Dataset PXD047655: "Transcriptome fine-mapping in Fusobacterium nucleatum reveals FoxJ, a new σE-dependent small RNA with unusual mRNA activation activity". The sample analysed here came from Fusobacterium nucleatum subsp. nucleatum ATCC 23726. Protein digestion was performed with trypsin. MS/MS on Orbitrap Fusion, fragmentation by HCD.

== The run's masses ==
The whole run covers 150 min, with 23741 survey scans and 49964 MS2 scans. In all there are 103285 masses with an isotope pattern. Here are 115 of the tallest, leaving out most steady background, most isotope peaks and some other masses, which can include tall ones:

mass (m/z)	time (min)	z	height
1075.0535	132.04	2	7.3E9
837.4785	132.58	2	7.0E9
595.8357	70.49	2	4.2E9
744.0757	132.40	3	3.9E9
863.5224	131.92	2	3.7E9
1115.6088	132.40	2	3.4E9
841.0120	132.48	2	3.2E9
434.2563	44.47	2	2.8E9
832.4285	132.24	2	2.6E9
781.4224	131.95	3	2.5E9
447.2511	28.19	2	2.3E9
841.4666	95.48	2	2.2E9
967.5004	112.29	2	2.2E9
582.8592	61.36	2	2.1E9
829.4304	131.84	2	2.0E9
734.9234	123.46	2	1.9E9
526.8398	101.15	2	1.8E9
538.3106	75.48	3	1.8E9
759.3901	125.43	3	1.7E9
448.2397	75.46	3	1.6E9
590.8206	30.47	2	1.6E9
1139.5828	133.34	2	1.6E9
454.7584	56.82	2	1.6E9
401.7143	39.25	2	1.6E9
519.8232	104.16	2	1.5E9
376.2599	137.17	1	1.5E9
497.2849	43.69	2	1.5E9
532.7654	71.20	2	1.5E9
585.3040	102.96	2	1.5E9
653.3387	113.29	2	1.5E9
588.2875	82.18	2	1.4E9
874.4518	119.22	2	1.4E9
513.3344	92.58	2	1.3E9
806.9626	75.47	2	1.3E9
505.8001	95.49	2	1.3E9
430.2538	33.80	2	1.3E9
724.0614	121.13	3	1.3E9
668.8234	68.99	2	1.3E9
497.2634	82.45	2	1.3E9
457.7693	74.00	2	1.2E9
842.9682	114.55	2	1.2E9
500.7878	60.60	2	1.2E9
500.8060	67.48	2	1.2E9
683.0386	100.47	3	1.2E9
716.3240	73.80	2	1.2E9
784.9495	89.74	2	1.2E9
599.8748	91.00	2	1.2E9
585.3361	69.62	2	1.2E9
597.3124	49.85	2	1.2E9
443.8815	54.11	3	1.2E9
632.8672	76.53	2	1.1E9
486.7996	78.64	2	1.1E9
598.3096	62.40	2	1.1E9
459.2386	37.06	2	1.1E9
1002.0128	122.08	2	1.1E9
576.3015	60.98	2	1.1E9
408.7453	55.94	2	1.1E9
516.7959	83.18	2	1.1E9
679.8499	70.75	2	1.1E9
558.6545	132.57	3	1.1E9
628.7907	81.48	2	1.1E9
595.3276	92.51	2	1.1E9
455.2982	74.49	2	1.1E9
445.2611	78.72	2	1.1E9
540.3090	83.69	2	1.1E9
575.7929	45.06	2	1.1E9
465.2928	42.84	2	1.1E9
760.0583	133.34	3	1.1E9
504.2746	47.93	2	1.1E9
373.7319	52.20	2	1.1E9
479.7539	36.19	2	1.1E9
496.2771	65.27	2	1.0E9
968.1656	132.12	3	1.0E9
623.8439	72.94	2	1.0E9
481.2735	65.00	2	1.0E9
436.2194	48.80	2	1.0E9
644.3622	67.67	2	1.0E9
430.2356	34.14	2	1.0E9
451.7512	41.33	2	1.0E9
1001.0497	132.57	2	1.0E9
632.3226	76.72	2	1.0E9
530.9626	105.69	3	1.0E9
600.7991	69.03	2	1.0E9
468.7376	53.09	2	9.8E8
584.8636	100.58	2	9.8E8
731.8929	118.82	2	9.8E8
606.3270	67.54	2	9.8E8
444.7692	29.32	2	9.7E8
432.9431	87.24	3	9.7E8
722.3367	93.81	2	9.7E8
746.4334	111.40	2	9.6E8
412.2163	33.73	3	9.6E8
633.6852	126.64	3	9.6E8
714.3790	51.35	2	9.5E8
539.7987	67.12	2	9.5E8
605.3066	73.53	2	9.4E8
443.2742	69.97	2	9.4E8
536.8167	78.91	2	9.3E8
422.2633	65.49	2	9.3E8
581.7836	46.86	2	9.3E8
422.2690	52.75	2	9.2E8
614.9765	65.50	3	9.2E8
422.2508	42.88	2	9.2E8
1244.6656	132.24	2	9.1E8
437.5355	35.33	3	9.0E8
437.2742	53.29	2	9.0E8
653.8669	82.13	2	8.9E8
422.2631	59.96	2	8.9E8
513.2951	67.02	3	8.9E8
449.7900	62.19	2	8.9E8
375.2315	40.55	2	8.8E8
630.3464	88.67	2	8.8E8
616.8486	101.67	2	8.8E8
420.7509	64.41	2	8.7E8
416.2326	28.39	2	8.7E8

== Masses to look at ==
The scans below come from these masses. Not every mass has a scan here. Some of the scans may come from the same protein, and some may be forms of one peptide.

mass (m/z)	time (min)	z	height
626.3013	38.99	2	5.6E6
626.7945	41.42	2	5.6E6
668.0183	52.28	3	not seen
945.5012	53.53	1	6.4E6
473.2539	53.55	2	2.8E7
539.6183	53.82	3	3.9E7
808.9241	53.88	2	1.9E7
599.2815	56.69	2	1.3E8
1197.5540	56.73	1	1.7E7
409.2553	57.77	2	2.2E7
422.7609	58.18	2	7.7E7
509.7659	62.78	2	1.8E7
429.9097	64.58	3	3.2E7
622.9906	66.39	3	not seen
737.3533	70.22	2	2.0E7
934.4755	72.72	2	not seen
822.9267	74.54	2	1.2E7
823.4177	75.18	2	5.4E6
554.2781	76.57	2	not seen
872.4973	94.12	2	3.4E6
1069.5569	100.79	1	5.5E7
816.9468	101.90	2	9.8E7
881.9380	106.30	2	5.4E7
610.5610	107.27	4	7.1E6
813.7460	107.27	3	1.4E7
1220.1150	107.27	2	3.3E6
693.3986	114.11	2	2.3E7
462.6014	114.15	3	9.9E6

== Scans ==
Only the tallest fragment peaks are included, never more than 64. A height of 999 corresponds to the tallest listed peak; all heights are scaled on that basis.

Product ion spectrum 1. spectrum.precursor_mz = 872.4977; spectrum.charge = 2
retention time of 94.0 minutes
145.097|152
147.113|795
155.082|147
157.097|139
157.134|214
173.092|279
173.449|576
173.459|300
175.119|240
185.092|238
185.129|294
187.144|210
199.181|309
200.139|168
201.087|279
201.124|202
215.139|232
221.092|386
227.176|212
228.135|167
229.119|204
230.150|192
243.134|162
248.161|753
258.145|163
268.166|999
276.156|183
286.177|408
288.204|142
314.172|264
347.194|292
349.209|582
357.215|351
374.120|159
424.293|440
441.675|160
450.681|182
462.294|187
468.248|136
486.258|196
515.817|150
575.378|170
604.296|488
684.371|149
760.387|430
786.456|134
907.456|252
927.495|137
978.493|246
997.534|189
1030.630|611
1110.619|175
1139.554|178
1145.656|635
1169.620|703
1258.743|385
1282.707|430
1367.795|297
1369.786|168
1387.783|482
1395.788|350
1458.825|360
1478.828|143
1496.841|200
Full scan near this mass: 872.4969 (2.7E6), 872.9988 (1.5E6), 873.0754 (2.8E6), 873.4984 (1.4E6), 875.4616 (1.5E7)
Annotated peaks: 147.113 [y1 +K], 248.161 [y2 +T], 349.209 [y3 +T], 462.294 [y4 +L], 575.378 [y5 +I], 1030.630 [y9], 515.817 [y9 2+], 1145.656 [y10 +D], 1258.743 [y11 +I], 1387.783 [y12 +E], 1458.825 [y13 +A], 786.456 [y14 2+ +L], 173.092 [b2 +AT], 286.177 [b3 +L], 357.215 [b4 +A], 486.258 [b5 +E], 927.495 [b9], 1169.620 [b11 +IE], 1282.707 [b12 +I], 1395.788 [b13 +L], 1496.841 [b14 +T], 230.150 [y2-H2O], 155.082 [b2-H2O], 268.166 [b3-H2O], 468.248 [b5-H2O], 1478.828 [b14-H2O], 145.097 [a2], 1367.795 [a13], 157.134 [internal-LA-CO], 185.129 [internal-LA], 187.144 [internal-TL-CO], 199.181 [internal-IL-CO], 201.087 [internal-AE], 201.124 [internal-ID-CO], 215.139 [internal-TL], 227.176 [internal-IL], 229.119 [internal-ID], 243.134 [internal-EI], 314.172 [internal-LAE]
Match: ATLAEIDGRIEILTTK (high)
From: DNA-directed RNA polymerase subunit beta' (rpoC, Q8RHI7)

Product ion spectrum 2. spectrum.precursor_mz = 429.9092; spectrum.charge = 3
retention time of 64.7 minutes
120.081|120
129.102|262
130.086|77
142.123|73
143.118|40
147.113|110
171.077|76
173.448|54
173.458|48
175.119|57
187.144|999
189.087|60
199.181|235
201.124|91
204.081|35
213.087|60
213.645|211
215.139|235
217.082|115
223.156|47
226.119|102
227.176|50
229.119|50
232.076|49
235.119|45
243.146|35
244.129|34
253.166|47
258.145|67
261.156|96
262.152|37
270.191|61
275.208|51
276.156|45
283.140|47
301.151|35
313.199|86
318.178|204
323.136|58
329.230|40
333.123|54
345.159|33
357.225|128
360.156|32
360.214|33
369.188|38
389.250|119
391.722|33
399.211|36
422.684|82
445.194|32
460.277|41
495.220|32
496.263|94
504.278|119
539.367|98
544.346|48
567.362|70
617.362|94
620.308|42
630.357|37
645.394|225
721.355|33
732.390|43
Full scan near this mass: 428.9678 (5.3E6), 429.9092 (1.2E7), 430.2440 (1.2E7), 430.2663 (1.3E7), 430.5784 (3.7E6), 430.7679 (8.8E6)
Annotated peaks: 147.113 [y1 +K], 276.156 [y2 +E], 460.277 [y4 +AL], 620.308 [y5 +C(cam)], 721.355 [y6 +T], 270.191 [b2 +IR], 357.225 [b3 +S], 567.362 [b5 +PL], 129.102 [y1-H2O], 130.086 [y1-NH3], 258.145 [y2-H2O], 253.166 [b2-NH3], 329.230 [a3], 539.367 [a5]
Match: IRSPLTC(cam)ALEK (fairly high)
From: DNA-directed RNA polymerase subunit beta' (rpoC, Q8RHI7)

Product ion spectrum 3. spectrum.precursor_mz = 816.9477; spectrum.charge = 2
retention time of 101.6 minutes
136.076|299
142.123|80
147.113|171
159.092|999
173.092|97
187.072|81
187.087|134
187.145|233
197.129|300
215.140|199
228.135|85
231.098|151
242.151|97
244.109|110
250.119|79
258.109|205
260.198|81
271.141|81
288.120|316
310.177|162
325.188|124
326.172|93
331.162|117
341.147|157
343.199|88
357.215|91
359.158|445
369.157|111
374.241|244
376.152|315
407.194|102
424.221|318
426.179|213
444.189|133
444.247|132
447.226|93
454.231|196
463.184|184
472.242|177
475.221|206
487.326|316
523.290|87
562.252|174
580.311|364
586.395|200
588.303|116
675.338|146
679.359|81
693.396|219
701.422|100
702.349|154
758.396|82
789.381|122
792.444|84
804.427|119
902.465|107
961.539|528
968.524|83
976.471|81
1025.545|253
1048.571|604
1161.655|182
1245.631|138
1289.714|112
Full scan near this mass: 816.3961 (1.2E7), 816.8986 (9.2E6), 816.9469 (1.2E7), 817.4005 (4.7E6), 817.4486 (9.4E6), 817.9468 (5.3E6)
Annotated peaks: 147.113 [y1 +K], 260.198 [y2 +I], 374.241 [y3 +N], 487.326 [y4 +L], 586.395 [y5 +V], 701.422 [y6 +D], 961.539 [y8 +PY], 1048.571 [y9 +S], 1161.655 [y10 +I], 1289.714 [y12 +GA], 215.140 [b2 +IT], 472.242 [b5 +EGA], 357.215 [y3-NH3], 197.129 [b2-H2O], 326.172 [b3-H2O], 454.231 [b5-H2O], 187.145 [a2], 444.247 [a5], 242.151 [internal-GAI], 258.109 [internal-EGA], 288.120 [internal-TEG], 359.158 [internal-TEGA], 376.152 [internal-PYD], 463.184 [internal-SPYD], 475.221 [internal-PYDV], 588.303 [internal-PYDVL], 702.349 [internal-PYDVLN], 136.076 [Y immonium]
Match: ITEGAISPYDVLNIK (high)
From: DNA-directed RNA polymerase subunit beta' (rpoC, Q8RHI7)

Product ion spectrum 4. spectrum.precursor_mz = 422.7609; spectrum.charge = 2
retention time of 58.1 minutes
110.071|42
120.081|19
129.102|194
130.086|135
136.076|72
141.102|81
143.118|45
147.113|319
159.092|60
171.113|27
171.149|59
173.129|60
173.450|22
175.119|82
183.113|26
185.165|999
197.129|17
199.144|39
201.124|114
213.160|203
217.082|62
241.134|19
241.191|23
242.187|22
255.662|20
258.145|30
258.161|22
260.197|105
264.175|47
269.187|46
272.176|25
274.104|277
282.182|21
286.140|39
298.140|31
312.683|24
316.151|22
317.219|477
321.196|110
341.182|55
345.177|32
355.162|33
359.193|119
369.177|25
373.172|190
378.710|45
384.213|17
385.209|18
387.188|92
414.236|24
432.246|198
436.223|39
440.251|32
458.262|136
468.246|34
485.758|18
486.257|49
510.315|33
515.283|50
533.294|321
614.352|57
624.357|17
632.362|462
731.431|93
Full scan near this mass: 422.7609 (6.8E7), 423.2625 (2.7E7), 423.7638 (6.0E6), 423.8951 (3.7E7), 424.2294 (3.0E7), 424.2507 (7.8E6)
Annotated peaks: 147.113 [y1 +K], 260.197 [y2 +L], 317.219 [y3 +G], 432.246 [y4 +D], 533.294 [y5 +T], 632.362 [y6 +V], 731.431 [y7 +V], 213.160 [b2 +LV], 129.102 [y1-H2O], 130.086 [y1-NH3], 242.187 [y2-H2O], 414.236 [y4-H2O], 515.283 [y5-H2O], 258.145 [y5-H2O 2+], 614.352 [y6-H2O], 185.165 [a2], 143.118 [internal-GL-CO], 171.113 [internal-GL], 171.149 [internal-VV-CO], 173.129 [internal-VT-CO], 183.113 [internal-VT-H2O], 199.144 [internal-VV], 201.124 [internal-VT], 217.082 [internal-TD], 274.104 [internal-TDG], 286.140 [internal-DGL], 298.140 [internal-VTD-H2O], 316.151 [internal-VTD], 373.172 [internal-VTDG], 387.188 [internal-TDGL]
Match: LVVTDGLK (high)
From: DNA-directed RNA polymerase subunit beta' (rpoC, Q8RHI7)

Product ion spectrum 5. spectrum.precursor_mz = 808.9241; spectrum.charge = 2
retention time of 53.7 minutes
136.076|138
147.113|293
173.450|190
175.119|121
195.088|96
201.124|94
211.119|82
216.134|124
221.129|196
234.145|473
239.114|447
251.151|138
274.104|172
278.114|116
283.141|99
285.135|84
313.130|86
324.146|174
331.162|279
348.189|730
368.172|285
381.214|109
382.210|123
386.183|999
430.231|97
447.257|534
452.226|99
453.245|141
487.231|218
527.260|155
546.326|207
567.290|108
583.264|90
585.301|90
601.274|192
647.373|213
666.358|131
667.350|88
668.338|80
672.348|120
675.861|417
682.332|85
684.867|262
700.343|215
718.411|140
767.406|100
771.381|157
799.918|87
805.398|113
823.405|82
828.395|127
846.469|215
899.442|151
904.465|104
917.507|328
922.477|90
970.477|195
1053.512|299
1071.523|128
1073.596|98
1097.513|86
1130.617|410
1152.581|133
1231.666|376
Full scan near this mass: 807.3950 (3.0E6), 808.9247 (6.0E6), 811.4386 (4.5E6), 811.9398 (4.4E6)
Annotated peaks: 147.113 [y1 +K], 234.145 [y2 +S], 348.189 [y3 +N], 447.257 [y4 +V], 546.326 [y5 +V], 647.373 [y6 +T], 718.411 [y7 +A], 846.469 [y9 +GA], 917.507 [y10 +A], 1073.596 [y12 +GV], 1130.617 [y13 +G], 1231.666 [y14 +T], 684.867 [y15 2+ +H], 386.183 [b3 +TFH], 487.231 [b4 +T], 601.274 [b6 +GG], 700.343 [b7 +V], 771.381 [b8 +A], 828.395 [b9 +G], 899.442 [b10 +A], 970.477 [b11 +A], 1071.523 [b12 +T], 216.134 [y2-H2O], 331.162 [y3-NH3], 430.231 [y4-NH3], 675.861 [y15-H2O 2+], 368.172 [b3-H2O], 583.264 [b6-H2O], 682.332 [b7-H2O], 1053.512 [b12-H2O], 527.260 [b12-H2O 2+], 1152.581 [b13-H2O], 221.129 [a2], 672.348 [a7], 799.918 [p-H2O 2+], 201.124 [internal-TV], 211.119 [internal-HT-CO], 239.114 [internal-HT], 285.135 [internal-FH]
Match: TFHTGGVAGAATVVNSK (high)
From: DNA-directed RNA polymerase subunit beta' (rpoC, Q8RHI7)

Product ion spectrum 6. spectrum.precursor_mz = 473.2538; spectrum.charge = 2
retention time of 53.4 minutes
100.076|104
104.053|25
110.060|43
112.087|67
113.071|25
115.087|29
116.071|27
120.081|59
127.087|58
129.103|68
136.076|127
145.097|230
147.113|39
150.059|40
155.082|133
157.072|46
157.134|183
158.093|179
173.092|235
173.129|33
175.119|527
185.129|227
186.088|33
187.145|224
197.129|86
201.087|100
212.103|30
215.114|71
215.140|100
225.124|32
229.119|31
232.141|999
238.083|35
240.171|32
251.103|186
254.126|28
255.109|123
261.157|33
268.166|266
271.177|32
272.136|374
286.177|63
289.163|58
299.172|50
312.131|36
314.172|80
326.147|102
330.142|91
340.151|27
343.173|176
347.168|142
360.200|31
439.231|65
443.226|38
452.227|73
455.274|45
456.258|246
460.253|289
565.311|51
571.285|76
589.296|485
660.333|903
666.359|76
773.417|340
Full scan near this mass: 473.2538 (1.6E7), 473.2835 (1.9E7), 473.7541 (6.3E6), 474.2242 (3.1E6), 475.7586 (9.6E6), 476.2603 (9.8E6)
Against scan 1, this peptide measures about 798.49 Da lighter. Shared peaks include scan 1's b2 and b3. Moved by the same mass: that scan's y9 to 232.141 (y2 here), y10 to 347.168 (y3 here), y11 to 460.253 (y4 here), y12 to 589.296 (y5 here), y13 to 660.333 (y6 here).
Annotated peaks: 175.119 [y1 +R], 232.141 [y2 +G], 347.168 [y3 +D], 460.253 [y4 +I], 589.296 [y5 +E], 660.333 [y6 +A], 773.417 [y7 +L], 173.092 [b2 +AT], 286.177 [b3 +L], 158.093 [y1-NH3], 215.114 [y2-NH3], 330.142 [y3-NH3], 443.226 [y4-NH3], 571.285 [y5-H2O], 155.082 [b2-H2O], 268.166 [b3-H2O], 145.097 [a2], 157.134 [internal-LA-CO], 185.129 [internal-LA], 187.145 [internal-TL-CO], 197.129 [internal-TL-H2O], 201.087 [internal-AE], 215.140 [internal-TL], 229.119 [internal-ID], 314.172 [internal-LAE], 112.087 [R-NH3 immonium]
Match: ATLAEIDGR (high)
From: DNA-directed RNA polymerase subunit beta' (rpoC, Q8RHI7)

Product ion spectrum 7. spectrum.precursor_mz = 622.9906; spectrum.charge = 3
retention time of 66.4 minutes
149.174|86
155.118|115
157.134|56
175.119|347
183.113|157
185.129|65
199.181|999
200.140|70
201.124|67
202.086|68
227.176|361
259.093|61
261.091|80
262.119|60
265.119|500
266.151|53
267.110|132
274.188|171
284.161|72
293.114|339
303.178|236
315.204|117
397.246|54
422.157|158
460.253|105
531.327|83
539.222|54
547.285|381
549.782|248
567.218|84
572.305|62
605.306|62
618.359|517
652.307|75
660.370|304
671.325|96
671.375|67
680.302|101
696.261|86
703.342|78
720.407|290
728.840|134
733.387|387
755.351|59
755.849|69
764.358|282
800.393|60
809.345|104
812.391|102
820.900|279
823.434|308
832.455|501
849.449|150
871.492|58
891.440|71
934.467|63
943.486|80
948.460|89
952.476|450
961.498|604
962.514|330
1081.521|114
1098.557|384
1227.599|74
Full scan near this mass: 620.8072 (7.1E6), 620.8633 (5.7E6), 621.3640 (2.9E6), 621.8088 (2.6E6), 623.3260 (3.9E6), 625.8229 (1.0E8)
Annotated peaks: 175.119 [y1 +R], 531.327 [y5], 618.359 [y6 +S], 733.387 [y7 +D], 832.455 [y8 +V], 961.498 [y9 +E], 1098.557 [y10 +H], 549.782 [y10 2+], 1227.599 [y11 +E], 671.325 [y12 2+ +N], 728.840 [y13 2+ +D], 764.358 [y14 2+ +A], 820.900 [y15 2+ +I], 227.176 [b2 +II], 943.486 [y9-H2O], 1081.521 [y10-NH3], 755.351 [y14-H2O 2+], 755.849 [y14-NH3 2+], 812.391 [y15-NH3 2+], 199.181 [a2], 157.134 [internal-IA-CO], 185.129 [internal-IA], 267.110 [internal-EH]
Match: IIIADNEHEVDSGSVIR (high)
From: DNA-directed RNA polymerase subunit beta' (rpoC, Q8RHI7)

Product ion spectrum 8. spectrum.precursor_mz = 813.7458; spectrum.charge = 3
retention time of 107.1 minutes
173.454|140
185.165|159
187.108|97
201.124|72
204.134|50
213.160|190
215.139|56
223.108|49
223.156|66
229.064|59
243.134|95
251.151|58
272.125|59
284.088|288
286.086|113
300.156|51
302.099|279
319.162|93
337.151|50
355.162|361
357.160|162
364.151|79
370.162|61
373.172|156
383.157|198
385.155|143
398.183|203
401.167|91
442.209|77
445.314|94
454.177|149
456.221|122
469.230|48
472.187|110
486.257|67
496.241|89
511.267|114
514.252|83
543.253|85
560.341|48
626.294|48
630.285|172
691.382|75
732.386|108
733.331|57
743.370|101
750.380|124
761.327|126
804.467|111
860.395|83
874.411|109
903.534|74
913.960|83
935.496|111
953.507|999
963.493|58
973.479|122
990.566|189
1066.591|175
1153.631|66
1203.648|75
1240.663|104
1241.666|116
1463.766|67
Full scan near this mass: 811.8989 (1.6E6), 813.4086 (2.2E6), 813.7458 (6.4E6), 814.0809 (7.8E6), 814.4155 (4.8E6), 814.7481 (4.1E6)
Annotated peaks: 204.134 [y2 +GK], 319.162 [y3 +D], 456.221 [y4 +H], 543.253 [y5 +S], 630.285 [y6 +S], 743.370 [y7 +I], 953.507 [y9 +PI], 1066.591 [y10 +I], 1203.648 [y11 +H], 1463.766 [y13 +PY], 732.386 [y13 2+], 913.960 [y16 2+ +TFD], 963.493 [y17 2+ +V], 302.099 [b3 +EGD], 401.167 [b4 +V], 514.252 [b5 +L], 187.108 [y2-NH3], 935.496 [y9-H2O], 284.088 [b3-H2O], 383.157 [b4-H2O], 496.241 [b5-H2O], 373.172 [a4], 486.257 [a5], 185.165 [internal-VL-CO], 201.124 [internal-VT], 213.160 [internal-VL], 223.156 [internal-HI-CO], 251.151 [internal-HI], 272.125 [internal-GDV], 364.151 [internal-TFD], 398.183 [internal-PYH], 511.267 [internal-PYHI]
Match: EGDVLVTFDPYHIPIISSHDGK (high)
From: DNA-directed RNA polymerase subunit beta' (rpoC, Q8RHI7)

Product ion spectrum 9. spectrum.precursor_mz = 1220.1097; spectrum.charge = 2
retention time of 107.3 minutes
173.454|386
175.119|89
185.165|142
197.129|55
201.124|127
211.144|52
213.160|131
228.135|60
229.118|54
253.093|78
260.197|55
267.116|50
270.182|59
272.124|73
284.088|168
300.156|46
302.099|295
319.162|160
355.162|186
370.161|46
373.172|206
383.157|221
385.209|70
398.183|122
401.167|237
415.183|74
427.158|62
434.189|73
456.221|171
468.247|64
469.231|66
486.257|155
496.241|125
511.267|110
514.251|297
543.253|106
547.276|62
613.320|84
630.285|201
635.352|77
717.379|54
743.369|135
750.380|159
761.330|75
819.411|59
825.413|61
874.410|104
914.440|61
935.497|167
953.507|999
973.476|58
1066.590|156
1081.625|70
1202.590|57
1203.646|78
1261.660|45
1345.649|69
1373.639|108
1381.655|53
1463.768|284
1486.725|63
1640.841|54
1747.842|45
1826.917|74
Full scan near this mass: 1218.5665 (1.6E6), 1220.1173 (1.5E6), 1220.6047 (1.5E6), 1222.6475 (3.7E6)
The same neutral mass as scan 8, at another charge and at about the same time. The peaks in common include scan 8's y4, y5, y6, y7, y9, y10, y11 and y13.
Annotated peaks: 319.162 [y3 +DGK], 456.221 [y4 +H], 543.253 [y5 +S], 630.285 [y6 +S], 743.369 [y7 +I], 953.507 [y9 +PI], 1066.590 [y10 +I], 1203.646 [y11 +H], 1463.768 [y13 +PY], 1826.917 [y16 +TFD], 302.099 [b3 +EGD], 401.167 [b4 +V], 514.251 [b5 +L], 613.320 [b6 +V], 1373.639 [b12], 1486.725 [b13 +I], 935.497 [y9-H2O], 284.088 [b3-H2O], 383.157 [b4-H2O], 496.241 [b5-H2O], 373.172 [a4], 486.257 [a5], 1345.649 [a12], 185.165 [internal-VL-CO], 201.124 [internal-VT], 211.144 [internal-IP], 213.160 [internal-VL], 253.093 [internal-HD], 272.124 [internal-GDV], 385.209 [internal-GDVL], 398.183 [internal-PYH], 427.158 [internal-SSHD], 511.267 [internal-PYHI], 635.352 [internal-PIISSH]
Match: EGDVLVTFDPYHIPIISSHDGK (high)
From: DNA-directed RNA polymerase subunit beta' (rpoC, Q8RHI7)

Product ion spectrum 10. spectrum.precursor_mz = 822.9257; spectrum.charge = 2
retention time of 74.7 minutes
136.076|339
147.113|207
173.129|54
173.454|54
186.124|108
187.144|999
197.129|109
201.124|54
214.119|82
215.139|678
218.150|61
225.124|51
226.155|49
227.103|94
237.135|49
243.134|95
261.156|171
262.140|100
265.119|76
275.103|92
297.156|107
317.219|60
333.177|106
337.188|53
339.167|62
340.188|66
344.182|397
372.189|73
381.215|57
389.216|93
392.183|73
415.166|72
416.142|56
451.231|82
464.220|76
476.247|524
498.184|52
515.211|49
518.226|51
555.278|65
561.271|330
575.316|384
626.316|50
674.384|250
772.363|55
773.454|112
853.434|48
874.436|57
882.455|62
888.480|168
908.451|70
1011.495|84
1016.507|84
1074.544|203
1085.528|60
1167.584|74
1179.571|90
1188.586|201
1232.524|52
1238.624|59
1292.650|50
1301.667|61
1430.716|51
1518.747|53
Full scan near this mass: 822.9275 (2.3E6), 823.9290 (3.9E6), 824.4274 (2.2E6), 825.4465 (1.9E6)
Annotated peaks: 147.113 [y1 +K], 261.156 [y3 +GG], 389.216 [y4 +Q], 476.247 [y5 +S], 575.316 [y6 +V], 674.384 [y7 +V], 773.454 [y8 +V], 888.480 [y9 +D], 1074.544 [y11 +GE], 1188.586 [y12 +N], 1301.667 [y13 +I], 1430.716 [y14 +E], 215.139 [b2 +TI], 344.182 [b3 +E], 186.124 [y2-H2O], 372.189 [y4-NH3], 197.129 [b2-H2O], 1238.624 [b12-H2O], 187.144 [a2], 225.124 [internal-IE-H2O], 243.134 [internal-IE], 416.142 [internal-NGED]
Match: TIEINGEDVVVSQGGK (high)
From: DNA-directed RNA polymerase subunit beta' (rpoC, Q8RHI7)
Further peaks fit a co-eluting peptide: KPEIYYNIASSYAK [z=2] - 218.150 [y2], 226.155 [b2], 381.215 [y3], 555.278 [y5], 626.316 [y6], 908.451 [b7], 1016.507 [y9], 1179.571 [y10], 1292.650 [y11], 1518.747 [y13]

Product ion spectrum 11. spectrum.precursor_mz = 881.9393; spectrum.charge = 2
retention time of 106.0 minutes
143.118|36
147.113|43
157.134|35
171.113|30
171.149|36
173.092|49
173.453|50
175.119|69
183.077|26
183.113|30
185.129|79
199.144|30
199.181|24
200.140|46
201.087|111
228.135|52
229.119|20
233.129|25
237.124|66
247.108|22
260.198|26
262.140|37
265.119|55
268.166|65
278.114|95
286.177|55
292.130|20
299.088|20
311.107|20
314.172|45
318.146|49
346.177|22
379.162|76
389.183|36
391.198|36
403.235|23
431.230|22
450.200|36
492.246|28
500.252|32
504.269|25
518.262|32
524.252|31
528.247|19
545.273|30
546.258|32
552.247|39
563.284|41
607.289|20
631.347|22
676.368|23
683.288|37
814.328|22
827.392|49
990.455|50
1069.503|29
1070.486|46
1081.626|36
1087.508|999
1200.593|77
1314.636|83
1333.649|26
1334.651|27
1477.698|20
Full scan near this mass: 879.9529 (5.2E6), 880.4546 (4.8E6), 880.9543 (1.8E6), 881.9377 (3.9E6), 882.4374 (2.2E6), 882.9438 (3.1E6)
Annotated peaks: 175.119 [y1 +R], 827.392 [y7], 990.455 [y8 +Y], 1087.508 [y9 +P], 1200.593 [y10 +I], 1314.636 [y11 +N], 1477.698 [y12 +Y], 185.129 [b2 +LA], 286.177 [b3 +T], 563.284 [b5 +YN], 676.368 [b6 +I], 518.262 [y4-H2O], 1070.486 [y9-NH3], 268.166 [b3-H2O], 431.230 [b4-H2O], 545.273 [b5-H2O], 546.258 [b5-NH3], 157.134 [a2], 173.092 [internal-AT], 200.140 [internal-NI-CO], 228.135 [internal-NI], 237.124 [internal-TY-CO], 247.108 [internal-TY-H2O], 265.119 [internal-TY], 278.114 [internal-YN], 292.130 [internal-YGA], 318.146 [internal-PYG], 379.162 [internal-TYN], 389.183 [internal-PYGA], 391.198 [internal-YNI], 450.200 [internal-ATYN], 492.246 [internal-TYNI], 552.247 [internal-PYGAY], 683.288 [internal-PYGAYM]
Match: LATYNIPYGAYMMVR (high)
From: DNA-directed RNA polymerase subunit beta' (rpoC, Q8RHI7)

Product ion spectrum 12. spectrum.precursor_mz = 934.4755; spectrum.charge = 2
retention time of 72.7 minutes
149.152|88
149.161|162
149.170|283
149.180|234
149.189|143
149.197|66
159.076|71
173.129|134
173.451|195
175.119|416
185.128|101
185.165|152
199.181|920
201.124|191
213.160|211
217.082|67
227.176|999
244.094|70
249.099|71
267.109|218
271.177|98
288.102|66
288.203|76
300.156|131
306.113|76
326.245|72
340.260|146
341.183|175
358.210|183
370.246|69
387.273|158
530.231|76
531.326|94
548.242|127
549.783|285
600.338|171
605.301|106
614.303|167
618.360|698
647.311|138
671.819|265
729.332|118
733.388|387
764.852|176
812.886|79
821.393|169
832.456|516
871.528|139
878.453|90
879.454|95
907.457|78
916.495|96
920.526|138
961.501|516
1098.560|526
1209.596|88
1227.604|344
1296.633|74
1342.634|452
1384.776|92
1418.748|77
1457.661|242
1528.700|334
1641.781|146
Relative to scan 7, this peptide measures about 0.99 Da heavier. Shared peaks include scan 7's y5, y6, y7, y8, y9, y10, y10 2+ and y11. Shifted by that mass, divided by the ion's charge: scan 7's y12 2+ to 671.819, y13 2+ to 729.332, y14 2+ to 764.852, y15 2+ to 821.393.
Annotated peaks: 175.119 [y1 +R], 288.203 [y2 +I], 387.273 [y3 +V], 531.326 [y5 +GS], 618.360 [y6 +S], 733.388 [y7 +D], 832.456 [y8 +V], 961.501 [y9 +E], 1098.560 [y10 +H], 549.783 [y10 2+], 1227.604 [y11 +E], 614.303 [y11 2+], 1342.634 [y12 +N(deam)], 671.819 [y12 2+], 1457.661 [y13 +D], 729.332 [y13 2+], 1528.700 [y14 +A], 764.852 [y14 2+], 1641.781 [y15 +I], 821.393 [y15 2+], 227.176 [b2 +II], 340.260 [b3 +I], 907.457 [b8], 271.177 [y2-NH3], 370.246 [y3-NH3], 1209.596 [y11-H2O], 605.301 [y11-H2O 2+], 812.886 [y15-NH3 2+], 199.181 [a2], 185.128 [internal-IA], 185.165 [internal-VI-CO], 213.160 [internal-VI], 249.099 [internal-EH-H2O], 267.109 [internal-EH], 300.156 [internal-IAD]
Match: IIIADN(deam)EHEVDSGSVIR (high)
From: DNA-directed RNA polymerase subunit beta' (rpoC, Q8RHI7)

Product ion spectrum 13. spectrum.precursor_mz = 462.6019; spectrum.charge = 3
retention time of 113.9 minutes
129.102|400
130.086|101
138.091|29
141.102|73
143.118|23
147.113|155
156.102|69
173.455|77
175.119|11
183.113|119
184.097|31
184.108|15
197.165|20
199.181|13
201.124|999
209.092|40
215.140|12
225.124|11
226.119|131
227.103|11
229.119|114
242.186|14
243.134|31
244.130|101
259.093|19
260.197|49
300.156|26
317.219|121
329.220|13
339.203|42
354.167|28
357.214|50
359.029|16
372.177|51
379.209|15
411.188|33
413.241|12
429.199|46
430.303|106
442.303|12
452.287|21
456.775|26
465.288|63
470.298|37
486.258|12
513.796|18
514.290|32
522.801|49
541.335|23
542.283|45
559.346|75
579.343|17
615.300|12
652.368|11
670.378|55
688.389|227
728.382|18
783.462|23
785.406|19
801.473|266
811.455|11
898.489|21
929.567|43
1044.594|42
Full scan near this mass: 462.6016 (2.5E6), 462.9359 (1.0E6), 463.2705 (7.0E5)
Annotated peaks: 147.113 [y1 +K], 260.197 [y2 +I], 317.219 [y3 +G], 430.303 [y4 +L], 559.346 [y5 +E], 688.389 [y6 +E], 801.473 [y7 +I], 929.567 [y8 +K], 465.288 [y8 2+], 1044.594 [y9 +D], 522.801 [y9 2+], 579.343 [y10 2+ +L], 229.119 [b2 +DL], 129.102 [y1-H2O], 130.086 [y1-NH3], 242.186 [y2-H2O], 541.335 [y5-H2O], 670.378 [y6-H2O], 783.462 [y7-H2O], 456.775 [y8-NH3 2+], 513.796 [y9-H2O 2+], 514.290 [y9-NH3 2+], 201.124 [a2], 215.140 [internal-IE-CO], 225.124 [internal-IE-H2O], 243.134 [internal-IE], 244.130 [internal-DK], 259.093 [internal-EE], 300.156 [internal-ELG], 354.167 [internal-IEE-H2O], 357.214 [internal-LDK], 372.177 [internal-IEE], 413.241 [internal-ELGI], 429.199 [internal-EELG], 470.298 [internal-LLDK], 486.258 [internal-DKIE]
Match: DLLDKIEELGIK (high)
From: DNA-directed RNA polymerase subunit beta' (rpoC, Q8RHI7)

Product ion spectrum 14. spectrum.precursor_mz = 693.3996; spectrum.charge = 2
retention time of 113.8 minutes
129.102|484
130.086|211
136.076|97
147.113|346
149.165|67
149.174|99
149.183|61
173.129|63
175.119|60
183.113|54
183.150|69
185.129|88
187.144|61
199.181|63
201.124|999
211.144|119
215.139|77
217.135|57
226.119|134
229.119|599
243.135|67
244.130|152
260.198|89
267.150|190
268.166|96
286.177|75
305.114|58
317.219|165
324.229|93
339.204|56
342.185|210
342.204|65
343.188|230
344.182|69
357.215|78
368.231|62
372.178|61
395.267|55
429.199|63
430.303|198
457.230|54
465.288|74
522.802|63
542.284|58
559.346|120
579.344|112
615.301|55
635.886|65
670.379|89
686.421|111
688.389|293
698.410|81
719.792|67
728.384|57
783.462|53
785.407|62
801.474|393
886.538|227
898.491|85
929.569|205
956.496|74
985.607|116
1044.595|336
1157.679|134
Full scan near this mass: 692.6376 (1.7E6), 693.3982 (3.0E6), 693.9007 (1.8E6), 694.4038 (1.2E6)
The same neutral mass as scan 13, at another charge and at about the same time. Recurring here: scan 13's y5, y6, y7, y8, y8 2+, y9, y9 2+ and y10 2+.
Annotated peaks: 147.113 [y1 +K], 260.198 [y2 +I], 317.219 [y3 +G], 430.303 [y4 +L], 559.346 [y5 +E], 688.389 [y6 +E], 801.474 [y7 +I], 929.569 [y8 +K], 465.288 [y8 2+], 1044.595 [y9 +D], 522.802 [y9 2+], 1157.679 [y10 +L], 579.344 [y10 2+], 635.886 [y11 2+ +L], 229.119 [b2 +DL], 342.204 [b3 +L], 457.230 [b4 +D], 698.410 [b6 +KI], 956.496 [b8 +EE], 129.102 [y1-H2O], 130.086 [y1-NH3], 670.379 [y6-H2O], 783.462 [y7-H2O], 201.124 [a2], 215.139 [internal-IE-CO], 243.135 [internal-IE], 244.130 [internal-DK], 357.215 [internal-LDK], 372.178 [internal-IEE], 429.199 [internal-EELG]
Match: DLLDKIEELGIK (high)
From: DNA-directed RNA polymerase subunit beta' (rpoC, Q8RHI7)

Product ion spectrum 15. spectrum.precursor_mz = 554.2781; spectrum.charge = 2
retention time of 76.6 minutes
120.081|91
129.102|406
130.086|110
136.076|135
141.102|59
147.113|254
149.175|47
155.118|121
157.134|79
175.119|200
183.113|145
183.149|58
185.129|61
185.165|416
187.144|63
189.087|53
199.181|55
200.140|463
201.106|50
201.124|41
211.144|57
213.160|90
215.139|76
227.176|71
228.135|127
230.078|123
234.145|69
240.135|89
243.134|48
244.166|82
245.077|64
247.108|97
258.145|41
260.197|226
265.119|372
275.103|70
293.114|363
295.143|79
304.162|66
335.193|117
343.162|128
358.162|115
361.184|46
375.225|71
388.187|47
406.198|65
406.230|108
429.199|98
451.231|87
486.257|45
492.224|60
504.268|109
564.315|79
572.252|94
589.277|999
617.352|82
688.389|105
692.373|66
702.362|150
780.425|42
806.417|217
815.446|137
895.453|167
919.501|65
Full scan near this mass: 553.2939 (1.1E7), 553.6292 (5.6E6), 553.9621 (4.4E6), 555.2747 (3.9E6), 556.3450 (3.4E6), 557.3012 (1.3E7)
Annotated peaks: 175.119 [y1 +R], 304.162 [y2 +E], 361.184 [y3 +G], 492.224 [y4 +M], 589.277 [y5 +P], 295.143 [y5 2+], 702.362 [y6 +I], 815.446 [y7 +L], 293.114 [b2 +EY], 406.198 [b3 +L], 572.252 [y5-NH3], 275.103 [b2-H2O], 388.187 [b3-H2O], 265.119 [a2], 136.076 [Y immonium]
Match: EYLIPMGER (high)
From: DNA-directed RNA polymerase subunit beta' (rpoC, Q8RHI7)
Further peaks fit a co-eluting peptide: NLGAEKDELAIEDLK [z=3] - 147.113 [y1], 228.135 [b2], 260.197 [y2], 375.225 [y3], 504.268 [y4], 617.352 [y5], 688.389 [y6]

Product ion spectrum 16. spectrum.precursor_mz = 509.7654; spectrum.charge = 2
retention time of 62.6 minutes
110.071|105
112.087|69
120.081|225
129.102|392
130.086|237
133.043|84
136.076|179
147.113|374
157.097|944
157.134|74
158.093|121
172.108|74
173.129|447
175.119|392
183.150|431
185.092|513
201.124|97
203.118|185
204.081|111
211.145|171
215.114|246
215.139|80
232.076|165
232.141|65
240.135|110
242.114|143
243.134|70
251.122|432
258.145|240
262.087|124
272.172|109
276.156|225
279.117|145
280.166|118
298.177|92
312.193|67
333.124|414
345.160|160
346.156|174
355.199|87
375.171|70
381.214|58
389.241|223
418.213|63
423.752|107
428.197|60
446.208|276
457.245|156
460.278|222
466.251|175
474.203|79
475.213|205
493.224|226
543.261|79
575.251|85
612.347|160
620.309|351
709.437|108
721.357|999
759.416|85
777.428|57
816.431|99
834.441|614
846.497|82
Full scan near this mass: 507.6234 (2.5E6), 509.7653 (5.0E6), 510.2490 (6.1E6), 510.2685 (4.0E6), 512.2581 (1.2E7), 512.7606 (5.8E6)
Compared with scan 2, the neutral mass is about 269.19 Da lighter. Shared peaks include scan 2's y1, y2, y4, y5 and y6. Moved by the same mass: that scan's b5 to 298.177 (b3 here).
Annotated peaks: 147.113 [y1 +K], 276.156 [y2 +E], 389.241 [y3 +L], 460.278 [y4 +A], 620.309 [y5 +C(cam)], 721.357 [y6 +T], 834.441 [y7 +L], 466.251 [y8 2+ +P], 185.092 [b2 +SP], 298.177 [b3 +L], 129.102 [y1-H2O], 130.086 [y1-NH3], 258.145 [y2-H2O], 816.431 [y7-H2O], 457.245 [y8-H2O 2+], 280.166 [b3-H2O], 381.214 [b4-H2O], 157.097 [a2], 183.150 [internal-PL-CO], 204.081 [internal-C(cam)A-CO], 211.145 [internal-PL], 215.139 [internal-LT], 232.076 [internal-C(cam)A], 243.134 [internal-LE], 262.087 [internal-TC(cam)], 312.193 [internal-PLT], 333.124 [internal-TC(cam)A], 345.160 [internal-C(cam)AL], 375.171 [internal-LTC(cam)], 446.208 [internal-LTC(cam)A], 474.203 [internal-C(cam)ALE], 543.261 [internal-PLTC(cam)A], 133.043 [C(cam) immonium]
Match: SPLTC(cam)ALEK (high)
From: DNA-directed RNA polymerase subunit beta' (rpoC, Q8RHI7)

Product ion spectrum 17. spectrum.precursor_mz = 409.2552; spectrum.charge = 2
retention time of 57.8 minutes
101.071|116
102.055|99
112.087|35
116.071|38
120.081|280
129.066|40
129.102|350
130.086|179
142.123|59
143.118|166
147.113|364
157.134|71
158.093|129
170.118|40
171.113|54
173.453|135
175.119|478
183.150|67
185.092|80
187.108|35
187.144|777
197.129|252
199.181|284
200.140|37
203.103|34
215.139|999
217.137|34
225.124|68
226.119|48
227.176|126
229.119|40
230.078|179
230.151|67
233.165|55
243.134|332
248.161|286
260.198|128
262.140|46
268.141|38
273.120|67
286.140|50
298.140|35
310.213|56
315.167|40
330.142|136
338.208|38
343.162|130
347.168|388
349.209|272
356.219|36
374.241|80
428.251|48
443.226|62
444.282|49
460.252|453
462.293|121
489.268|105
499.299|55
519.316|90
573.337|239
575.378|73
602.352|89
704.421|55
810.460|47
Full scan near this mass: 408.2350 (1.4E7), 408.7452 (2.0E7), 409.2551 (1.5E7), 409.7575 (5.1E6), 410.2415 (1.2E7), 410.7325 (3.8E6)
Compared with scan 1, the neutral mass is about 926.49 Da lighter. Shared peaks include scan 1's y1, y2, y3, y4 and y5. Shifted by that mass: that scan's b11 to 243.134 (b2 here), b12 to 356.219 (b3 here).
Annotated peaks: 147.113 [y1 +K], 248.161 [y2 +T], 349.209 [y3 +T], 462.293 [y4 +L], 575.378 [y5 +I], 704.421 [y6 +E], 243.134 [b2 +IE], 356.219 [b3 +I], 129.102 [y1-H2O], 130.086 [y1-NH3], 230.151 [y2-H2O], 444.282 [y4-H2O], 225.124 [b2-H2O], 338.208 [b3-H2O], 215.139 [a2], 102.055 [E immonium]
Match: IEILTTK (high)
From: DNA-directed RNA polymerase subunit beta' (rpoC, Q8RHI7)

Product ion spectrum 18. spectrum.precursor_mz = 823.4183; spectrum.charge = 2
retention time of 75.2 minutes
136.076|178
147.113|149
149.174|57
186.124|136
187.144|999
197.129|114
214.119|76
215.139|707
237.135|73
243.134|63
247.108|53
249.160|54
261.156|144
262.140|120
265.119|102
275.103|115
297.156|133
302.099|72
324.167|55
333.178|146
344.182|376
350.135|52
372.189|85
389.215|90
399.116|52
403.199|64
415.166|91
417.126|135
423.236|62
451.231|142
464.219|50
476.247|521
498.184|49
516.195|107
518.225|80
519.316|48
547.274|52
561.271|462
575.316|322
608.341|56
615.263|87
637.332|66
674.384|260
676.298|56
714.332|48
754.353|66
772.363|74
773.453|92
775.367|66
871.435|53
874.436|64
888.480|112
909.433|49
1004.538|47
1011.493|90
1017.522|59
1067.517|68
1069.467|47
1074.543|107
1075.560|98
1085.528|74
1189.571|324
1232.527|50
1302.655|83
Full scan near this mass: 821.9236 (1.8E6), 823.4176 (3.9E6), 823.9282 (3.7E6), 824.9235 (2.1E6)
Annotated peaks: 147.113 [y1 +K], 261.156 [y3 +GG], 389.215 [y4 +Q], 476.247 [y5 +S], 575.316 [y6 +V], 674.384 [y7 +V], 773.453 [y8 +V], 888.480 [y9 +D], 1017.522 [y10 +E], 1074.543 [y11 +G], 1189.571 [y12 +D], 1302.655 [y13 +I], 215.139 [b2 +TI], 344.182 [b3 +E], 186.124 [y2-H2O], 372.189 [y4-NH3], 197.129 [b2-H2O], 187.144 [a2], 243.134 [internal-IE], 302.099 [internal-DGE], 417.126 [internal-DGED]
Match: TIEIDGEDVVVSQGGK (high)
From: DNA-directed RNA polymerase subunit beta' (rpoC, Q8RHI7) (or a close relative)
Further peaks fit a co-eluting peptide: EYGVSVHVVDPMADK [z=2] - 262.140 [y2], 333.178 [y3], 350.135 [b3], 464.219 [y4], 561.271 [y5], 676.298 [y6], 772.363 [b7], 775.367 [y7], 871.435 [b8], 874.436 [y8], 1011.493 [y9], 1085.528 [b10]

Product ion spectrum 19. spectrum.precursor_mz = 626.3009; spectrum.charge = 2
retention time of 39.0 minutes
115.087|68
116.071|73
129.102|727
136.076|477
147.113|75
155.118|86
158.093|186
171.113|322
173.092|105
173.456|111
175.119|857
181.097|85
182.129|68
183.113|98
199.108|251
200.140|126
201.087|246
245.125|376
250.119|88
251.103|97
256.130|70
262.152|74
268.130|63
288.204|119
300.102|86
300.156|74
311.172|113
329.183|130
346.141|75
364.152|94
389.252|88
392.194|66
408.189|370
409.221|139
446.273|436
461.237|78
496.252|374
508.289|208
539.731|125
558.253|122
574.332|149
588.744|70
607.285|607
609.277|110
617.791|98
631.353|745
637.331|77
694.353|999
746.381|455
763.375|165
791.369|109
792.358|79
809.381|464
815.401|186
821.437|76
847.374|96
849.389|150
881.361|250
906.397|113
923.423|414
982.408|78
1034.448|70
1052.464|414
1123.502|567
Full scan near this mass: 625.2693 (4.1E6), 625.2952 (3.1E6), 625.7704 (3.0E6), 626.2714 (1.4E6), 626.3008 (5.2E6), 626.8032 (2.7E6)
Annotated peaks: 175.119 [y1 +R], 409.221 [y3 +SF], 508.289 [y4 +V], 637.331 [y5 +E], 694.353 [y6 +G], 809.381 [y7 +D], 923.423 [y8 +N], 1052.464 [y9 +E], 1123.502 [y10 +A], 200.140 [b2 +KA], 329.183 [b3 +E], 558.253 [b5 +ND], 158.093 [y1-NH3], 392.194 [y3-NH3], 791.369 [y7-H2O], 792.358 [y7-NH3], 906.397 [y8-NH3], 1034.448 [y9-H2O], 182.129 [b2-H2O], 183.113 [b2-NH3], 311.172 [b3-H2O], 364.152 [b7-NH3 2+], 617.791 [p-NH3 2+], 173.092 [internal-AE-CO], 201.087 [internal-AE]
Match: KAENDGEVSFR (high)
From: DNA-directed RNA polymerase subunit beta' (rpoC, Q8RHI7)

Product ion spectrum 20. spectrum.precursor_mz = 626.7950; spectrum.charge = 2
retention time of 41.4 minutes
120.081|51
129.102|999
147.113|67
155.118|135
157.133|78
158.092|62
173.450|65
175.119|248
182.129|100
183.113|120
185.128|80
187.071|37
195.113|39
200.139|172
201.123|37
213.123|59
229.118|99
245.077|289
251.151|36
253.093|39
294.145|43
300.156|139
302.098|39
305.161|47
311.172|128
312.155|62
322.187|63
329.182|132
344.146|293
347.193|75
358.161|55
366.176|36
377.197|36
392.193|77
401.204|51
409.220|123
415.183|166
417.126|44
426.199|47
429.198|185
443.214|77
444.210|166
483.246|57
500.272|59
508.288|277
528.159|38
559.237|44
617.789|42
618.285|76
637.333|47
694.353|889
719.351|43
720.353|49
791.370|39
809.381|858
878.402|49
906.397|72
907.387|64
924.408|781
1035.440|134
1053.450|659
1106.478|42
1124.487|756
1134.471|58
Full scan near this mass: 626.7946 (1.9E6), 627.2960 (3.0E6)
Compared with scan 19, the neutral mass is about 0.99 Da heavier. The peaks in common include that scan's b2, b3, y1, y3, y4, y5, y6 and y7. Moved by the same mass: that scan's b5 to 559.237, y8 to 924.408, y9 to 1053.450, y10 to 1124.487.
Annotated peaks: 175.119 [y1 +R], 322.187 [y2 +F], 409.220 [y3 +S], 508.288 [y4 +V], 637.333 [y5 +E], 694.353 [y6 +G], 809.381 [y7 +D], 924.408 [y8 +N(deam)], 1053.450 [y9 +E], 1124.487 [y10 +A], 200.139 [b2 +KA], 329.182 [b3 +E], 444.210 [b4 +N(deam)], 559.237 [b5 +D], 158.092 [y1-NH3], 305.161 [y2-NH3], 392.193 [y3-NH3], 791.370 [y7-H2O], 906.397 [y8-H2O], 907.387 [y8-NH3], 1035.440 [y9-H2O], 1106.478 [y10-H2O], 182.129 [b2-H2O], 183.113 [b2-NH3], 311.172 [b3-H2O], 312.155 [b3-NH3], 426.199 [b4-H2O], 617.789 [p-H2O 2+], 618.285 [p-NH3 2+], 187.071 [internal-GE], 201.123 [internal-EV-CO], 229.118 [internal-EV], 245.077 [internal-EN(deam)], 302.098 [internal-DGE], 417.126 [internal-EN(deam)DG], 120.081 [F immonium]
Match: KAEN(deam)DGEVSFR (high)
From: DNA-directed RNA polymerase subunit beta' (rpoC, Q8RHI7)

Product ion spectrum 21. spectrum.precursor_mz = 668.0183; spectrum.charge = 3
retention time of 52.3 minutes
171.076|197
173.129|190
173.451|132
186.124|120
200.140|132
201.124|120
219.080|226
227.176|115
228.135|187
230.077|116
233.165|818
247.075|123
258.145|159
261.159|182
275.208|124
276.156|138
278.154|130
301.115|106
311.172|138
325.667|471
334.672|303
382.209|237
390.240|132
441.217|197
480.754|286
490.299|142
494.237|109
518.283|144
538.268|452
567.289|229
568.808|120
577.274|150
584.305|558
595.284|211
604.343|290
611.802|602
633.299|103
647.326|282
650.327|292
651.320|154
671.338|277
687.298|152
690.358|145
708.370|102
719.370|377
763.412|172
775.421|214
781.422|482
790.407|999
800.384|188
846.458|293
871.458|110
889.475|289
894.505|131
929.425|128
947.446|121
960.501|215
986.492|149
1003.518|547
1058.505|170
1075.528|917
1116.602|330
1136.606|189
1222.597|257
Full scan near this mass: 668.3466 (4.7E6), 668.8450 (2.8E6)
Annotated peaks: none
Match: none found

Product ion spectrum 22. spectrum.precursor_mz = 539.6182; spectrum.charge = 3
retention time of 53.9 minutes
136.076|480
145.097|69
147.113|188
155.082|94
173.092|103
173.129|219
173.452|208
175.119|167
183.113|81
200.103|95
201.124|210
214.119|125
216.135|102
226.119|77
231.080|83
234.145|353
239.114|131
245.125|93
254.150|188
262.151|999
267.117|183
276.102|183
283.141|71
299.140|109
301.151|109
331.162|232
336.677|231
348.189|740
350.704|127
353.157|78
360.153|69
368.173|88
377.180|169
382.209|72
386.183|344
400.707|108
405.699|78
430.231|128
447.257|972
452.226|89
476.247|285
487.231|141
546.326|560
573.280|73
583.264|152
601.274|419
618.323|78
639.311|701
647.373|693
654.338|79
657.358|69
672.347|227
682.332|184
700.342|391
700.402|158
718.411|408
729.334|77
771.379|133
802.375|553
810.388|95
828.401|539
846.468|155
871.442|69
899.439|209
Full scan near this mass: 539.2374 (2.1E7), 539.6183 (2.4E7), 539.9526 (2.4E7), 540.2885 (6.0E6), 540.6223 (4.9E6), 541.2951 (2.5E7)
The same neutral mass as scan 5, in a different charge state and at about the same time. Recurring here: that scan's y1, y2, y3, y4, y5, y6, y7 and y9.
Annotated peaks: 147.113 [y1 +K], 234.145 [y2 +S], 348.189 [y3 +N], 447.257 [y4 +V], 546.326 [y5 +V], 647.373 [y6 +T], 718.411 [y7 +A], 846.468 [y9 +GA], 386.183 [b3 +TFH], 487.231 [b4 +T], 601.274 [b6 +GG], 700.342 [b7 +V], 771.379 [b8 +A], 828.401 [b9 +G], 899.439 [b10 +A], 216.135 [y2-H2O], 331.162 [y3-NH3], 430.231 [y4-NH3], 700.402 [y7-H2O], 350.704 [y7-H2O 2+], 368.173 [b3-H2O], 583.264 [b6-H2O], 682.332 [b7-H2O], 810.388 [b9-H2O], 405.699 [b9-H2O 2+], 573.280 [a6], 672.347 [a7], 871.442 [a10], 145.097 [internal-AT-CO], 155.082 [internal-AT-H2O], 173.092 [internal-AT], 173.129 [internal-TV-CO], 183.113 [internal-TV-H2O], 200.103 [internal-AGA], 201.124 [internal-TV], 214.119 [internal-VN], 239.114 [internal-HT], 283.141 [internal-VNS-H2O], 301.151 [internal-VNS], 353.157 [internal-HTGG]
Match: TFHTGGVAGAATVVNSK (high)
From: DNA-directed RNA polymerase subunit beta' (rpoC, Q8RHI7)

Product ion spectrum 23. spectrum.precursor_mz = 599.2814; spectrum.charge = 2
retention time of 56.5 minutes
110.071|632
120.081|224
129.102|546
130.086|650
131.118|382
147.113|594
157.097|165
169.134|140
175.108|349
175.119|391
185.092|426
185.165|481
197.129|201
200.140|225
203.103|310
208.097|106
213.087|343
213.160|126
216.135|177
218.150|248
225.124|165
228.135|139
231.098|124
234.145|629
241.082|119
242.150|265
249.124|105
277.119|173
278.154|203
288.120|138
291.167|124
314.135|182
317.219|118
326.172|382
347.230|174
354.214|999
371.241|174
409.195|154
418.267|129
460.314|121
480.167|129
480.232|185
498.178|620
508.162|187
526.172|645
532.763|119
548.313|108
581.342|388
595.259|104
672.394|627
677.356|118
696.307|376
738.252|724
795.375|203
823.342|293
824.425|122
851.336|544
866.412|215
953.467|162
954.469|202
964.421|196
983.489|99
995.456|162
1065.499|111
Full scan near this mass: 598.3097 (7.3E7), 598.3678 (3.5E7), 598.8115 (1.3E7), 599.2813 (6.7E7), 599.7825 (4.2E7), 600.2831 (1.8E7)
Annotated peaks: 147.113 [y1 +K], 278.154 [y2 +M], 409.195 [y3 +M], 480.232 [y4 +A], 595.259 [y5 +D], 696.307 [y6 +T], 795.375 [y7 +V], 866.412 [y8 +A], 995.456 [y9 +E], 203.103 [b2 +TT], 129.102 [y1-H2O], 130.086 [y1-NH3], 185.092 [b2-H2O], 314.135 [b3-H2O], 175.108 [a2], 288.120 [internal-TDA]
Match: TTEAVTDAMMK (high)
From: DNA-directed RNA polymerase subunit beta' (rpoC, Q8RHI7)

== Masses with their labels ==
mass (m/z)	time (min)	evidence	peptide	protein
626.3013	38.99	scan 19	KAENDGEVSFR	rpoC
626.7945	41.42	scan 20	KAEN(deam)DGEVSFR	rpoC
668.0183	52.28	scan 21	unknown	-
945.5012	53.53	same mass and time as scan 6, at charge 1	ATLAEIDGR	rpoC
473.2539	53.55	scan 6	ATLAEIDGR	rpoC
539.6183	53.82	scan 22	TFHTGGVAGAATVVNSK	rpoC
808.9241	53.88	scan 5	TFHTGGVAGAATVVNSK	rpoC
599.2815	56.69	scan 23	TTEAVTDAMMK	rpoC
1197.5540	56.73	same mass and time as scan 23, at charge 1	TTEAVTDAMMK	rpoC
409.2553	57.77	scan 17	IEILTTK	rpoC
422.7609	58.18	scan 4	LVVTDGLK	rpoC
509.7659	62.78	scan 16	SPLTC(cam)ALEK	rpoC
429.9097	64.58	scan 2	IRSPLTC(cam)ALEK	rpoC
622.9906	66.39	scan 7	IIIADNEHEVDSGSVIR	rpoC
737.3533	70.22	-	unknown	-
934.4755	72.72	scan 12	IIIADN(deam)EHEVDSGSVIR	rpoC
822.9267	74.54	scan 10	TIEINGEDVVVSQGGK	rpoC
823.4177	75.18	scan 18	TIEIDGEDVVVSQGGK	rpoC (or a close relative)
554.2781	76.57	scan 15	EYLIPMGER	rpoC
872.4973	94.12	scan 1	ATLAEIDGRIEILTTK	rpoC
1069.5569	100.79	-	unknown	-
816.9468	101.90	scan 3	ITEGAISPYDVLNIK	rpoC
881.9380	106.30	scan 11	LATYNIPYGAYMMVR	rpoC
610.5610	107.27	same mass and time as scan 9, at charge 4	EGDVLVTFDPYHIPIISSHDGK	rpoC
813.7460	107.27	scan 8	EGDVLVTFDPYHIPIISSHDGK	rpoC
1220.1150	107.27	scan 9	EGDVLVTFDPYHIPIISSHDGK	rpoC
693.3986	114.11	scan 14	DLLDKIEELGIK	rpoC
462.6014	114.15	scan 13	DLLDKIEELGIK	rpoC

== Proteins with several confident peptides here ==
- Scans 1, 2, 3, 4, 5, 6, 7, 8, 9, 10, 11, 12, 13, 14, 15, 16, 17, 18, 19, 20, 22 and 23: 17 peptides of DNA-directed RNA polymerase subunit beta' (rpoC, Q8RHI7). These scans cover residues 663-673, 825-836, 840-850, 892-919, 923-955, 964-985, 1031-1045, 1089-1104, 1124-1140 and 1147-1161 of its 1319 residues. 1 of the peptides could also come from a close relative.